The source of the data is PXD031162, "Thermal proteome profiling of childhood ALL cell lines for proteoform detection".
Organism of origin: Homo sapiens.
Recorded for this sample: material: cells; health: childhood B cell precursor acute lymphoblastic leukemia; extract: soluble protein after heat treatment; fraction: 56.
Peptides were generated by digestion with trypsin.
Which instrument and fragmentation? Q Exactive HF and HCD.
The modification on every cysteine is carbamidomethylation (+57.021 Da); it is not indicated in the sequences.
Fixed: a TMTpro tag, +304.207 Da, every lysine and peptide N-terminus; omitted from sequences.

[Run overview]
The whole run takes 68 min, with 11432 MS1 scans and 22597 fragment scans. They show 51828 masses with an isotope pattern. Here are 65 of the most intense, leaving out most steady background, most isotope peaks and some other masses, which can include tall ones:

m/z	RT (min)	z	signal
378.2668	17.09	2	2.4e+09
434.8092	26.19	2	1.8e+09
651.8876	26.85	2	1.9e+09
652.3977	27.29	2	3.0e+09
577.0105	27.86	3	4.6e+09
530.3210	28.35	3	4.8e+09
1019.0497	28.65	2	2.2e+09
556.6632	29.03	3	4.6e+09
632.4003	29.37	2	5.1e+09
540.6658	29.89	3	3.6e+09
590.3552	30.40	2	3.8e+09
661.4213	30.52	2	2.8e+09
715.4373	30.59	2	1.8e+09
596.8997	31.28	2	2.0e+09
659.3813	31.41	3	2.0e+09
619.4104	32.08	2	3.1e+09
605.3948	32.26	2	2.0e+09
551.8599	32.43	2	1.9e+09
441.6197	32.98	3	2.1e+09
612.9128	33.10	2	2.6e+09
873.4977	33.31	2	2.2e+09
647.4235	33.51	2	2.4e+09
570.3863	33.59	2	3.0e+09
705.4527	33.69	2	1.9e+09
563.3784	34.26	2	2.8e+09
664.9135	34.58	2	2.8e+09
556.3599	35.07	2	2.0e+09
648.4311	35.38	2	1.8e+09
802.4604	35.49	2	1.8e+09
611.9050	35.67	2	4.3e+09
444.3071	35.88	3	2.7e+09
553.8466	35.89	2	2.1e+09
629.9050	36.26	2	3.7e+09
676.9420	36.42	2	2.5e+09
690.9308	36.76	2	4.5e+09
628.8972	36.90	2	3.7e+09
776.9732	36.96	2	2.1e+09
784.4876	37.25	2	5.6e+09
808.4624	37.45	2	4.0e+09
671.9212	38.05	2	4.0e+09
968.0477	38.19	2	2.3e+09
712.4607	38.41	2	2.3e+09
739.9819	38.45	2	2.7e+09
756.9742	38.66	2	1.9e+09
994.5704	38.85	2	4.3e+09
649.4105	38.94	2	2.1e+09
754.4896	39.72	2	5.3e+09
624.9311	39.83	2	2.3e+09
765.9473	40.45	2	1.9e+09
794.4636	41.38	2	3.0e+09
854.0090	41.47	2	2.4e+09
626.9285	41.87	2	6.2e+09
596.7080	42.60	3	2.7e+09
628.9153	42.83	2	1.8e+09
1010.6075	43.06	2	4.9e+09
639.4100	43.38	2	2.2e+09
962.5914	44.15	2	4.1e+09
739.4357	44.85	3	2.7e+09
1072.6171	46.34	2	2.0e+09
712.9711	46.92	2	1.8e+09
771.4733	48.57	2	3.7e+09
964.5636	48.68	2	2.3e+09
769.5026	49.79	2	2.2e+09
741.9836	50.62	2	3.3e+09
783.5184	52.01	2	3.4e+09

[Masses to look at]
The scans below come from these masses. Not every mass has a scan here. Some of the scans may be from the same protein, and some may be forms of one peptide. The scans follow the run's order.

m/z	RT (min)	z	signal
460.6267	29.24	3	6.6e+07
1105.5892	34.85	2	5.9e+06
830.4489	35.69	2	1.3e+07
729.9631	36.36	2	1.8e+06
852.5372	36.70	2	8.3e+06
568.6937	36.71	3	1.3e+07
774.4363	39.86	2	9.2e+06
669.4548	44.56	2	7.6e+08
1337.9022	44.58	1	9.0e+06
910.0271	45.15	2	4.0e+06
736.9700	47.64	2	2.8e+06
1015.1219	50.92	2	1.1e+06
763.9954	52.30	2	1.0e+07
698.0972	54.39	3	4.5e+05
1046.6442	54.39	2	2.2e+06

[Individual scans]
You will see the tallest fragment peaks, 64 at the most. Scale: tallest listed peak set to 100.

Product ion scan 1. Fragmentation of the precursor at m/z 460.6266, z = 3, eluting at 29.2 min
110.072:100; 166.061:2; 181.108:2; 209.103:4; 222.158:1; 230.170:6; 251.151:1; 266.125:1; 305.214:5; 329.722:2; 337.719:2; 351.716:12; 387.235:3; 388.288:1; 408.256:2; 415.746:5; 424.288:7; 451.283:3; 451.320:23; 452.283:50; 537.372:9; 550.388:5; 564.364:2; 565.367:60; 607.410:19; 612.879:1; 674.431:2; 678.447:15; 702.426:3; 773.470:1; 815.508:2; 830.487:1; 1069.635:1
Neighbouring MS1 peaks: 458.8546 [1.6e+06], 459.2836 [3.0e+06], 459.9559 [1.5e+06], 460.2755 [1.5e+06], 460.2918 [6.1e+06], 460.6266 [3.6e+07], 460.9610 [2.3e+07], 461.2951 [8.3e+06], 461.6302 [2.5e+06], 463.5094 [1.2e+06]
Rank 1: FIHAGVK 99%
Source protein: Serine/threonine-protein phosphatase CPPED1 (CPPED1, Q9BRF8)
Peak labels: 110.072: immonium H; 181.108: internal-HA-CO; 209.103: internal-HA; 251.151: internal-IH; 266.125: internal-HAG; 305.214: whole tag; 351.716: b3²⁺; 387.235: b4²⁺; 408.256: y5²⁺; 415.746: b5²⁺; 424.288: a1; 451.320: y1; 452.283: b1; 537.372: a2; 550.388: y2; 565.367: b2; 607.410: y3; 674.431: a3; 678.447: y4; 702.426: b3; 773.470: b4; 815.508: y5; 830.487: b5

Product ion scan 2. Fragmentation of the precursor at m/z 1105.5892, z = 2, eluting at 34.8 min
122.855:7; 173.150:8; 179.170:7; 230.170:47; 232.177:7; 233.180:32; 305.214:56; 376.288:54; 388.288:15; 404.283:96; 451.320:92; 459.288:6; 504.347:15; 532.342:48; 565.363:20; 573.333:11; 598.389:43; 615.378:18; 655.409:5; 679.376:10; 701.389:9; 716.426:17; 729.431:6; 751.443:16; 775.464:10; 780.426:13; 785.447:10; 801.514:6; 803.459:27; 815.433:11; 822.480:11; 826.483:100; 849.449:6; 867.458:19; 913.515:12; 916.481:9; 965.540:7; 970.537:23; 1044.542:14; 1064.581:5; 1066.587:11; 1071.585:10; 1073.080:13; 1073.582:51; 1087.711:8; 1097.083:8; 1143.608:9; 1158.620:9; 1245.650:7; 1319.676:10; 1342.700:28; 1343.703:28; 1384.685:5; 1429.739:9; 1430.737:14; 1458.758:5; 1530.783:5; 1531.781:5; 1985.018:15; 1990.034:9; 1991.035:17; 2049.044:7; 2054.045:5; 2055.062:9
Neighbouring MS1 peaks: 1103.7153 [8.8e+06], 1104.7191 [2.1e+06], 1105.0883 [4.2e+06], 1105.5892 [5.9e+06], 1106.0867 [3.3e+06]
Rank 1: VQM(ox)TSPSSTGSPMFK isolated at M+1 90%
Source protein: Nuclear pore complex protein Nup153 (NUP153, P49790)
Peak labels: 305.214: whole tag; 376.288: a1; 404.283: b1; 451.320: y1; 504.347: a2; 532.342: b2; 598.389: y2; 615.378: b3-CH4SO; 679.376: b3; 716.426: b4-CH4SO; 729.431: y3; 780.426: b4; 803.459: b5-CH4SO; 826.483: y4; 849.449: b5-H2O; 867.458: b5; 913.515: y5; 970.537: y6; 1071.585: y7; 1073.080: precursor-CH4SO²⁺; 1073.582: precursor-CH4SO²⁺ 13C; 1158.620: y8; 1245.650: y9; 1319.676: b11-CH4SO; 1342.700: y10; 1343.703: y10 13C; 1429.739: y11; 1430.737: y11 13C; 1530.783: y12; 1531.781: y12 13C

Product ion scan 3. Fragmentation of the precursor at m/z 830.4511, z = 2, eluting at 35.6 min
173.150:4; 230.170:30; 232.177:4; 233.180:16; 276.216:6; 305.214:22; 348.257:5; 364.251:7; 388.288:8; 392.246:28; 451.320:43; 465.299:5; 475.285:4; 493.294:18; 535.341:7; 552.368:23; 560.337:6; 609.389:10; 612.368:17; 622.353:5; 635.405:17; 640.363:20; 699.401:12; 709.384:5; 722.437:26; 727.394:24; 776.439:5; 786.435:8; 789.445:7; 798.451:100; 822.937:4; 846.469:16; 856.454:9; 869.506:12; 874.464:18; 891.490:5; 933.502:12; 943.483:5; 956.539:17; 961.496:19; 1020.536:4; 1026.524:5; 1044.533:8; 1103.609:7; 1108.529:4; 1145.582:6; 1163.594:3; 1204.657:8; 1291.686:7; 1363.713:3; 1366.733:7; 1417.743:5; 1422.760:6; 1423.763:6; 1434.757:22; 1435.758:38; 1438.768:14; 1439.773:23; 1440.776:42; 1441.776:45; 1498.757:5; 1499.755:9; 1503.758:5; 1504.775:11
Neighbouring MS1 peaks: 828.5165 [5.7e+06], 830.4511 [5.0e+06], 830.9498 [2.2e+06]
Rank 1: STFSFSM(ox)TK 99%
Source protein: Nuclear pore complex protein Nup153 (NUP153, P49790)
Peak labels: 305.214: whole tag; 364.251: a1; 392.246: b1; 451.320: y1; 465.299: a2; 475.285: b2-H2O; 493.294: b2; 535.341: y2-NH3; 552.368: y2; 612.368: a3; 622.353: b3-H2O; 635.405: y3-CH4SO; 640.363: b3; 699.401: y3; 709.384: b4-H2O; 722.437: y4-CH4SO; 727.394: b4; 786.435: y4; 798.451: precursor-CH4SO²⁺; 846.469: a5; 856.454: b5-H2O; 869.506: y5-CH4SO; 874.464: b5; 933.502: y5; 943.483: b6-H2O; 956.539: y6-CH4SO; 961.496: b6; 1020.536: y6; 1044.533: b7-CH4SO; 1103.609: y7-CH4SO; 1108.529: b7; 1145.582: b8-CH4SO; 1204.657: y8-CH4SO

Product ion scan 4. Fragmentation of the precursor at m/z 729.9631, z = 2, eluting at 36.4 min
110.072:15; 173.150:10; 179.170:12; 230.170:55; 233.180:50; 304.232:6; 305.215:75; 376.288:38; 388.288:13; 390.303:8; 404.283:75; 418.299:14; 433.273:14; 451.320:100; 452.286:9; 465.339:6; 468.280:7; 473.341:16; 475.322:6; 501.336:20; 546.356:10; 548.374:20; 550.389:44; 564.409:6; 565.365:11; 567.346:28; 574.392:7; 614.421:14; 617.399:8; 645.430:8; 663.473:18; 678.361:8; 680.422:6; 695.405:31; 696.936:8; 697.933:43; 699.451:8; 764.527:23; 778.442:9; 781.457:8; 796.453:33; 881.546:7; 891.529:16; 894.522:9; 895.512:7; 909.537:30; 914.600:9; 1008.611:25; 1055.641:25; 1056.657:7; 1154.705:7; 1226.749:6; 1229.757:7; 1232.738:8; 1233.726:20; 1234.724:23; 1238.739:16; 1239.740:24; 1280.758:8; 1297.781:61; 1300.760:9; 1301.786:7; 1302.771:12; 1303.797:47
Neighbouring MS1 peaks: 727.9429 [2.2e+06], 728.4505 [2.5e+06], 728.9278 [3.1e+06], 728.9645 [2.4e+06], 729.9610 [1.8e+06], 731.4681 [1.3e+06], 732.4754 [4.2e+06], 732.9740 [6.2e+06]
Rank 1: VYQTIVK 99%
Source protein: 5'-3' exoribonuclease 1 (XRN1, Q8IZH2)
Peak labels: 305.215: whole tag; 376.288: a1; 404.283: b1; 451.320: y1; 550.389: y2; 567.346: b2; 663.473: y3; 695.405: b3; 764.527: y4; 778.442: b4-H2O; 796.453: b4; 881.546: a5; 891.529: b5-H2O; 909.537: b5; 1008.611: b6; 1055.641: y6

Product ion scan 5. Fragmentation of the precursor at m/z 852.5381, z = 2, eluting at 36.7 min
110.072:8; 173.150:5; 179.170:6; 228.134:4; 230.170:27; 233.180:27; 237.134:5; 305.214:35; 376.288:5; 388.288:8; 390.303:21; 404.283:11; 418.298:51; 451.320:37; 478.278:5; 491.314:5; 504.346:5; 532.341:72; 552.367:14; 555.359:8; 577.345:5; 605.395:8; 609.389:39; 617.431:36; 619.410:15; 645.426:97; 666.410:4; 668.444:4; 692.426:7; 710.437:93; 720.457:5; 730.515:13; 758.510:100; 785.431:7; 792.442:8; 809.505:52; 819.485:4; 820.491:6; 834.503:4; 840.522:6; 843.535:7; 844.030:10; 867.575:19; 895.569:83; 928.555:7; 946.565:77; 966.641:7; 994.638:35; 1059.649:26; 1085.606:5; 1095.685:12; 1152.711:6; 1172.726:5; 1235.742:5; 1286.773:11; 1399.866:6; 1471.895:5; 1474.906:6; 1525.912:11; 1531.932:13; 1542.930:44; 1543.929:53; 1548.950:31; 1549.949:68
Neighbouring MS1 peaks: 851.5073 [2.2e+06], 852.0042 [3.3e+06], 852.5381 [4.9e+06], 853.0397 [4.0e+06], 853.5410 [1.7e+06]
Rank 1: LNIIHVTGTK 99%
Source protein: Folylpolyglutamate synthase, mitochondrial (FPGS, Q05932)
Peak labels: 110.072: immonium H; 228.134: internal-NI; 237.134: internal-HV; 305.214: whole tag; 390.303: a1; 418.298: b1; 451.320: y1; 478.278: internal-NIIH; 504.346: a2; 532.341: b2; 552.367: y2; 609.389: y3; 617.431: a3; 645.426: b3; 692.426: y4-H2O; 710.437: y4; 730.515: a4; 758.510: b4; 809.505: y5; 843.535: precursor-H2O²⁺; 844.030: precursor-NH3²⁺; 867.575: a5; 895.569: b5; 928.555: y6-H2O; 946.565: y6; 966.641: a6; 994.638: b6; 1059.649: y7; 1095.685: b7; 1152.711: b8; 1172.726: y8; 1235.742: b9-H2O; 1286.773: y9

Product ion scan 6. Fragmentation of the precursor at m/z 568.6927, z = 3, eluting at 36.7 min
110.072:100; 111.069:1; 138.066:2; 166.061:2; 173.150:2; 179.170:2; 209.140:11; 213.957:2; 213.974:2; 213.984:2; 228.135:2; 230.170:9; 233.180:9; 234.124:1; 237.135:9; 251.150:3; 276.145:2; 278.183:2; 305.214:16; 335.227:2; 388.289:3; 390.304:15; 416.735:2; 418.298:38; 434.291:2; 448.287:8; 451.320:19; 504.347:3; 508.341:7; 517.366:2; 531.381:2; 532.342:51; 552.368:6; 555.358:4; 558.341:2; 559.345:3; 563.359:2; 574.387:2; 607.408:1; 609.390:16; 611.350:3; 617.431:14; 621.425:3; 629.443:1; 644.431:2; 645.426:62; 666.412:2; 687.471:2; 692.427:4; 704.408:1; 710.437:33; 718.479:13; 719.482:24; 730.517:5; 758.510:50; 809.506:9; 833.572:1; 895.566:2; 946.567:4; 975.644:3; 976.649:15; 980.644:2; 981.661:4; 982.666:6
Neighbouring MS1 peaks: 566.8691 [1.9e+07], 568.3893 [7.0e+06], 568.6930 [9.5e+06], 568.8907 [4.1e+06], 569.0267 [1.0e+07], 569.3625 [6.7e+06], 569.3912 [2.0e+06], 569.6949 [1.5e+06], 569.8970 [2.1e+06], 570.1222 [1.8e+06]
The same neutral mass as scan 5, at another charge and at about the same time. Recurring here: that scan's b4, b5, y1, y2, y3, y4, y5 and y6.
Rank 1: LNIIHVTGTK 99%
Source protein: Folylpolyglutamate synthase, mitochondrial (FPGS, Q05932)
Peak labels: 110.072: immonium H; 209.140: internal-HV-CO; 228.135: internal-NI; 237.135: internal-HV; 251.150: internal-IH; 305.214: whole tag; 390.304: a1; 418.298: b1; 434.291: y1-NH3; 448.287: b5²⁺; 451.320: y1; 504.347: a2; 532.342: b2; 552.368: y2; 609.390: y3; 617.431: a3; 645.426: b3; 692.427: y4-H2O; 710.437: y4; 730.517: a4; 758.510: b4; 809.506: y5; 895.566: b5; 946.567: y6

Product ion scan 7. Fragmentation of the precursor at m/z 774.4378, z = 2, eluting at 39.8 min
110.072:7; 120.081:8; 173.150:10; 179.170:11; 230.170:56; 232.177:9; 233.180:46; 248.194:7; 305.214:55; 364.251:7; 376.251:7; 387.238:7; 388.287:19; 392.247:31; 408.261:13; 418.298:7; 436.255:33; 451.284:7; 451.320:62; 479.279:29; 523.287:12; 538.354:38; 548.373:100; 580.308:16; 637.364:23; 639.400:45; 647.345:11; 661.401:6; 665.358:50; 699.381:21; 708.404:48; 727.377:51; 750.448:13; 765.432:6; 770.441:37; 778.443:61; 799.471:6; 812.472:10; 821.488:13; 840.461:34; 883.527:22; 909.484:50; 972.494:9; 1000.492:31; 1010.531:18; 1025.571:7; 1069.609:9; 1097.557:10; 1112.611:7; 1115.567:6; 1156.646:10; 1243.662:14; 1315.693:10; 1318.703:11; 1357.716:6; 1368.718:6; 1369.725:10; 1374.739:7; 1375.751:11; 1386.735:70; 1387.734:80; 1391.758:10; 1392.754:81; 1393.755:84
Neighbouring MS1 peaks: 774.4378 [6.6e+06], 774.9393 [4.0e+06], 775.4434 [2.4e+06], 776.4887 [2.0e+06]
Rank 1: MSGFICPK 90%
Source protein: Cytosolic Fe-S cluster assembly factor NUBP1 (NUBP1, P53384)
Peak labels: 120.081: immonium F; 305.214: whole tag; 408.261: a1; 436.255: b1; 451.320: y1; 523.287: b2; 548.373: y2; 580.308: b3; 699.381: a4; 708.404: y3; 727.377: b4; 765.432: precursor-H2O²⁺; 821.488: y4; 840.461: b5; 972.494: a6; 1000.492: b6; 1025.571: y6; 1112.611: y7
Apparently also in the isolation window: SSWLMTSK/2 at m/z 774.44, with 479.279: b2; 538.354: y2; 639.400: y3; 665.358: b3; 770.441: y4; 778.443: b4; 883.527: y5; 909.484: b5; 1010.531: b6; 1069.609: y6; 1097.557: b7

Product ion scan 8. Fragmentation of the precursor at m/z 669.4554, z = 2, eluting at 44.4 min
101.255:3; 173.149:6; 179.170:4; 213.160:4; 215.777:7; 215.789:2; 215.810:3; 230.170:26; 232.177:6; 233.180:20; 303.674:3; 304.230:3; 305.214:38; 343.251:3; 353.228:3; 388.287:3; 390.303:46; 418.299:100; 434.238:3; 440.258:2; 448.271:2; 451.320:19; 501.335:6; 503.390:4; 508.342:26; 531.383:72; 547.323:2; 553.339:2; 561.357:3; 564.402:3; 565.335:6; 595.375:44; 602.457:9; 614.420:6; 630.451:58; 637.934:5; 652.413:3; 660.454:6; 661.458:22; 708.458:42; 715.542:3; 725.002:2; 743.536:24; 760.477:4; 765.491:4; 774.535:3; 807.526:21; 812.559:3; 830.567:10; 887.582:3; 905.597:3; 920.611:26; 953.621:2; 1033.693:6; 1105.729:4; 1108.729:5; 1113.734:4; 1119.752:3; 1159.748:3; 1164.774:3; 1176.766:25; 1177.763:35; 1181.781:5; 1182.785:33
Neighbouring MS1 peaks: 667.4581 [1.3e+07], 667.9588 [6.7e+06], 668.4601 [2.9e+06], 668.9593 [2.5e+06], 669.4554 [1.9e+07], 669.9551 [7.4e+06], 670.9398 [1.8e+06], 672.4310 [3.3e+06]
Rank 1: ILVLSGK 99%
Source protein: Cytosolic Fe-S cluster assembly factor NUBP1 (NUBP1, P53384) (or a close relative)
Peak labels: 213.160: internal-LV; 305.214: whole tag; 390.303: a1; 418.299: b1; 451.320: y1; 503.390: a2; 508.342: y2; 531.383: b2; 595.375: y3; 602.457: a3; 630.451: b3; 660.454: precursor-H2O²⁺; 708.458: y4; 715.542: a4; 743.536: b4; 807.526: y5; 812.559: b5-H2O; 830.567: b5; 887.582: b6; 920.611: y6

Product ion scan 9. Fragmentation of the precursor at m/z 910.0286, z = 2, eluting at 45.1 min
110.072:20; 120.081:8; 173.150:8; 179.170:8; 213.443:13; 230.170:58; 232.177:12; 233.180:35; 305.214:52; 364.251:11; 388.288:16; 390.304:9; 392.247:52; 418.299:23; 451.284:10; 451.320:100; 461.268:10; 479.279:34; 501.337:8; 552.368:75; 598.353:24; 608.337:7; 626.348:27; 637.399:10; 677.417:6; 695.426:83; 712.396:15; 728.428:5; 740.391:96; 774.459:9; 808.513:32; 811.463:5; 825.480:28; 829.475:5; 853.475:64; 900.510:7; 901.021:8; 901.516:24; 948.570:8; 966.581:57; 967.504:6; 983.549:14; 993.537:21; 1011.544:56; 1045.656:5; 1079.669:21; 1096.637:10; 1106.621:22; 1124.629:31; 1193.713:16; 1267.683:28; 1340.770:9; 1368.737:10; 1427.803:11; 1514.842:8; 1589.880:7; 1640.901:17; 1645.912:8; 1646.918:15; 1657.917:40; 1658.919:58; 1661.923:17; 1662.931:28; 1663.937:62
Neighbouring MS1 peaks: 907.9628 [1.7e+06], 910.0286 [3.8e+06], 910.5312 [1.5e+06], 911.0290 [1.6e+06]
Rank 1: SSFNLGTIE(me)TK 90%
Source protein: Nuclear pore complex protein Nup153 (NUP153, P49790)
Peak labels: 120.081: immonium F; 305.214: whole tag; 364.251: a1; 392.247: b1; 451.284: a2; 451.320: y1; 461.268: b2-H2O; 479.279: b2; 552.368: y2; 598.353: a3; 608.337: b3-H2O; 626.348: b3; 677.417: y3-H2O; 695.426: y3; 712.396: a4; 740.391: b4; 808.513: y4; 825.480: a5; 853.475: b5; 901.021: precursor-H2O²⁺; 901.516: precursor-NH3²⁺; 948.570: y6-H2O; 966.581: y6; 983.549: a7; 993.537: b7-H2O; 1011.544: b7; 1079.669: y7; 1096.637: a8; 1106.621: b8-H2O; 1124.629: b8; 1193.713: y8; 1267.683: b9; 1340.770: y9; 1368.737: b10; 1427.803: y10

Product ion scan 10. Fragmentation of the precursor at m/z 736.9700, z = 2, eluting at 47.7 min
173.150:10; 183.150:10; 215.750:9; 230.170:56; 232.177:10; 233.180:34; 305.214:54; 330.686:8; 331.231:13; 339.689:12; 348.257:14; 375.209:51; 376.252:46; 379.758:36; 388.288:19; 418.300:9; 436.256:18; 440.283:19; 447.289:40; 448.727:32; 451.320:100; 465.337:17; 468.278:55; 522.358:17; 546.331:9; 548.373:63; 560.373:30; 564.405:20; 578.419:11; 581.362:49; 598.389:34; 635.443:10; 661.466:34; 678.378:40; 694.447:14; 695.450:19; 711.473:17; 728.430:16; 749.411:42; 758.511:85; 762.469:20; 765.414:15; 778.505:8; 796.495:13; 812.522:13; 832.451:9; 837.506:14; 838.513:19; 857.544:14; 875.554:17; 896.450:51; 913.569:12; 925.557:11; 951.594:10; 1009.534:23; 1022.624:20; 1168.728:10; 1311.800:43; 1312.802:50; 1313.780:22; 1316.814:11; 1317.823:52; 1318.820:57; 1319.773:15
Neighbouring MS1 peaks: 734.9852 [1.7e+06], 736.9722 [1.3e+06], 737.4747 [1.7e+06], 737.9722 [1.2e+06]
Rank 1: AALTTLFK 99%
Source protein: Cytosolic non-specific dipeptidase (CNDP2, Q96KP4)
Peak labels: 305.214: whole tag; 348.257: a1; 376.252: b1; 447.289: b2; 451.320: y1; 560.373: b3; 581.362: y2-NH3; 598.389: y2; 694.447: y3-NH3; 711.473: y3; 762.469: b5; 812.522: y4; 857.544: b6-H2O; 875.554: b6; 913.569: y5; 1022.624: b7

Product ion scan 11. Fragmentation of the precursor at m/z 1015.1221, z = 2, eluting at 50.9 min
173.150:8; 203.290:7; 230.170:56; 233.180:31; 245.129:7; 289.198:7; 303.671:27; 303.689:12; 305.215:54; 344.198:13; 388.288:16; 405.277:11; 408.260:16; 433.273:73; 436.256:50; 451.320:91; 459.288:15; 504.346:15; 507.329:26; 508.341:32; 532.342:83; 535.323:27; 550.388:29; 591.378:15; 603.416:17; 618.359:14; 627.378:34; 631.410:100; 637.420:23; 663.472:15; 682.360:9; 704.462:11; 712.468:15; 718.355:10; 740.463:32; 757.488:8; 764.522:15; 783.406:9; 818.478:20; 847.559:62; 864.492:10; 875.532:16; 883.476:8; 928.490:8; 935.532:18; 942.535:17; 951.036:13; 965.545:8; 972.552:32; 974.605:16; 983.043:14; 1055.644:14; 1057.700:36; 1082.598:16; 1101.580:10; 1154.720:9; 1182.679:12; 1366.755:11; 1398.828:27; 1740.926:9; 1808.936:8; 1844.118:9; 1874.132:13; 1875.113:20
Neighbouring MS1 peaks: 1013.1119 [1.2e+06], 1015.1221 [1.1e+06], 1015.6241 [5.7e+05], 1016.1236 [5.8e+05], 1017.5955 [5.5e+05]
Relative to scan 4, the neutral mass is about 570.32 Da heavier. The peaks in common include scan 4's y1, y2, y3, y4 and y6. Moved by the same mass: scan 4's b1 to 974.605 (b6 here).
Rank 1: QVVPFVYQTIVK 99%
Source protein: 5'-3' exoribonuclease 1 (XRN1, Q8IZH2)
Peak labels: 305.215: whole tag; 344.198: internal-VPF; 405.277: a1; 433.273: b1; 451.320: y1; 504.346: a2; 532.342: b2; 550.388: y2; 603.416: a3; 631.410: b3; 663.472: y3; 764.522: y4; 875.532: b5; 974.605: b6; 1055.644: y6; 1154.720: y7; 1398.828: y9

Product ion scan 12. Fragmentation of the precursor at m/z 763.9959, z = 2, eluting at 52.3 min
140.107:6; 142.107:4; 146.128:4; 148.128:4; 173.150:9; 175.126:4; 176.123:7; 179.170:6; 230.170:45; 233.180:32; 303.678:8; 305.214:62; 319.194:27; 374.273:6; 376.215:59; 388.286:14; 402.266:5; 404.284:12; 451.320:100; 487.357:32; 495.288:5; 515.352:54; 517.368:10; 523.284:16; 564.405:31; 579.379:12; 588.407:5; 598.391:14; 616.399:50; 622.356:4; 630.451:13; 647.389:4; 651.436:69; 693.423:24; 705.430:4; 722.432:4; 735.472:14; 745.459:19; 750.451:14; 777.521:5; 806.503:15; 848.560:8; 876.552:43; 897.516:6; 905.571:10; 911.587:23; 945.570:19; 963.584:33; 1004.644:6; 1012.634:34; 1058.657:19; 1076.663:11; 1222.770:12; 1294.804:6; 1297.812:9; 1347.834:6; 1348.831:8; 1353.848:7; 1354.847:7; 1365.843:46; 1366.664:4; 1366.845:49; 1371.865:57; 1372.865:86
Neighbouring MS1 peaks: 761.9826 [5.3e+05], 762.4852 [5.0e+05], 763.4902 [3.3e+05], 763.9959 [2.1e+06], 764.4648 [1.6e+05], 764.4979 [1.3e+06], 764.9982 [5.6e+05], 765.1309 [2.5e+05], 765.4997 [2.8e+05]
Rank 1: PITFLSLK 99%
Source protein: Ral GTPase-activating protein subunit beta (RALGAPB, Q86X10)
Peak labels: 305.214: whole tag; 374.273: a1; 402.266: b1; 451.320: y1; 487.357: a2; 515.352: b2; 564.405: y2; 588.407: a3; 598.391: b3-H2O; 616.399: b3; 651.436: y3; 745.459: b4-H2O; 848.560: a5; 876.552: b5; 911.587: y5; 945.570: b6-H2O; 963.584: b6; 1012.634: y6; 1058.657: b7-H2O; 1076.663: b7

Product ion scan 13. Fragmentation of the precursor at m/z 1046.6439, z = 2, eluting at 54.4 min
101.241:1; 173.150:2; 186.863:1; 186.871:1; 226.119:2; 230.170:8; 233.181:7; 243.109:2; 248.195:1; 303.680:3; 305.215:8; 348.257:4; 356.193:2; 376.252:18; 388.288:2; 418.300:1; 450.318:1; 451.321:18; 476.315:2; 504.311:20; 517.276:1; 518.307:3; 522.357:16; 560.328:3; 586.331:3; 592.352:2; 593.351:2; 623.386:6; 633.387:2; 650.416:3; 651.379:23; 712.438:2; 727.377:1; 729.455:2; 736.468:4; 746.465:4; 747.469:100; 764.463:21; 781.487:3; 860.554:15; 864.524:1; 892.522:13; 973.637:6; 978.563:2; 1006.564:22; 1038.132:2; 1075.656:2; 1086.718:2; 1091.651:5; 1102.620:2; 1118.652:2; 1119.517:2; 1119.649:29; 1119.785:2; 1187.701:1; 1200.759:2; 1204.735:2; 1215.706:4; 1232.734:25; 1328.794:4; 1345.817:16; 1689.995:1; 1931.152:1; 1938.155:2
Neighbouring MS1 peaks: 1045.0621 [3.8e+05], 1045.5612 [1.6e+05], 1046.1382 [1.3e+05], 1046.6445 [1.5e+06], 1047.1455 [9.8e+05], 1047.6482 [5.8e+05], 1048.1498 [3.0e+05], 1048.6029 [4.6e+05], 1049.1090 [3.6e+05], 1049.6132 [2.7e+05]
Rank 1: AQFLQNLLLPQAK 99%
Source protein: HAUS augmin-like complex subunit 5 (HAUS5, O94927)
Peak labels: 226.119: internal-PQ; 243.109: internal-QN; 305.215: whole tag; 348.257: a1; 356.193: internal-LQN; 376.252: b1; 451.321: y1; 476.315: a2; 504.311: b2; 517.276: internal-QFLQ; 522.357: y2; 623.386: a3; 633.387: y3-NH3; 650.416: y3; 651.379: b3; 729.455: y4-H2O; 736.468: a4; 747.469: y4; 764.463: b4; 860.554: y5; 864.524: a5; 892.522: b5; 973.637: y6; 978.563: a6; 1006.564: b6; 1038.132: precursor-NH3²⁺; 1086.718: y7; 1091.651: a7; 1102.620: b7-NH3; 1119.649: b7; 1200.759: y8; 1204.735: a8; 1215.706: b8-NH3; 1232.734: b8; 1328.794: b9-NH3; 1345.817: b9

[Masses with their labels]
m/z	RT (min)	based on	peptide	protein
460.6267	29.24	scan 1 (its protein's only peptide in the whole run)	FIHAGVK	CPPED1 (rests on one peptide)
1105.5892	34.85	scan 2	VQM(ox)TSPSSTGSPMFK isolated at M+1	NUP153
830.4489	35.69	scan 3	STFSFSM(ox)TK	NUP153
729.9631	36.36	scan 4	VYQTIVK	XRN1
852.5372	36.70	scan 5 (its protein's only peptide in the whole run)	LNIIHVTGTK	FPGS (rests on one peptide)
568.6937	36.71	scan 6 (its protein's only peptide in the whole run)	LNIIHVTGTK	FPGS (rests on one peptide)
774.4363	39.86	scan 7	MSGFICPK	NUBP1
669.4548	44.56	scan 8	ILVLSGK	NUBP1 (or a close relative)
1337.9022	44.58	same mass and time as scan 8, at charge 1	ILVLSGK	NUBP1 (or a close relative)
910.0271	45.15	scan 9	SSFNLGTIE(me)TK	NUP153
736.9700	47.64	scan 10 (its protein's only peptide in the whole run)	AALTTLFK	CNDP2 (rests on one peptide)
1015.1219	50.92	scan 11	QVVPFVYQTIVK	XRN1
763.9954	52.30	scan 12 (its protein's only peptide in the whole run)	PITFLSLK	RALGAPB (rests on one peptide)
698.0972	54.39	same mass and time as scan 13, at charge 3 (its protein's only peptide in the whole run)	AQFLQNLLLPQAK	HAUS5 (rests on one peptide)
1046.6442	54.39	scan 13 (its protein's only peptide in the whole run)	AQFLQNLLLPQAK	HAUS5 (rests on one peptide)

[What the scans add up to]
- Scans 2, 3 and 9: 3 peptides of Nuclear pore complex protein Nup153 (NUP153, P49790). These scans cover residues 512-526, 1046-1056 and 1149-1157 of its 1475 residues.
- Scans 4 and 11: 2 peptides of 5'-3' exoribonuclease 1 (XRN1, Q8IZH2). These scans cover residues 823-834 of its 1706 residues.
- Scans 7 and 8: 2 peptides of Cytosolic Fe-S cluster assembly factor NUBP1 (NUBP1, P53384). These scans cover residues 57-63 and 230-237 of its 320 residues. 1 of the peptides could also come from a close relative.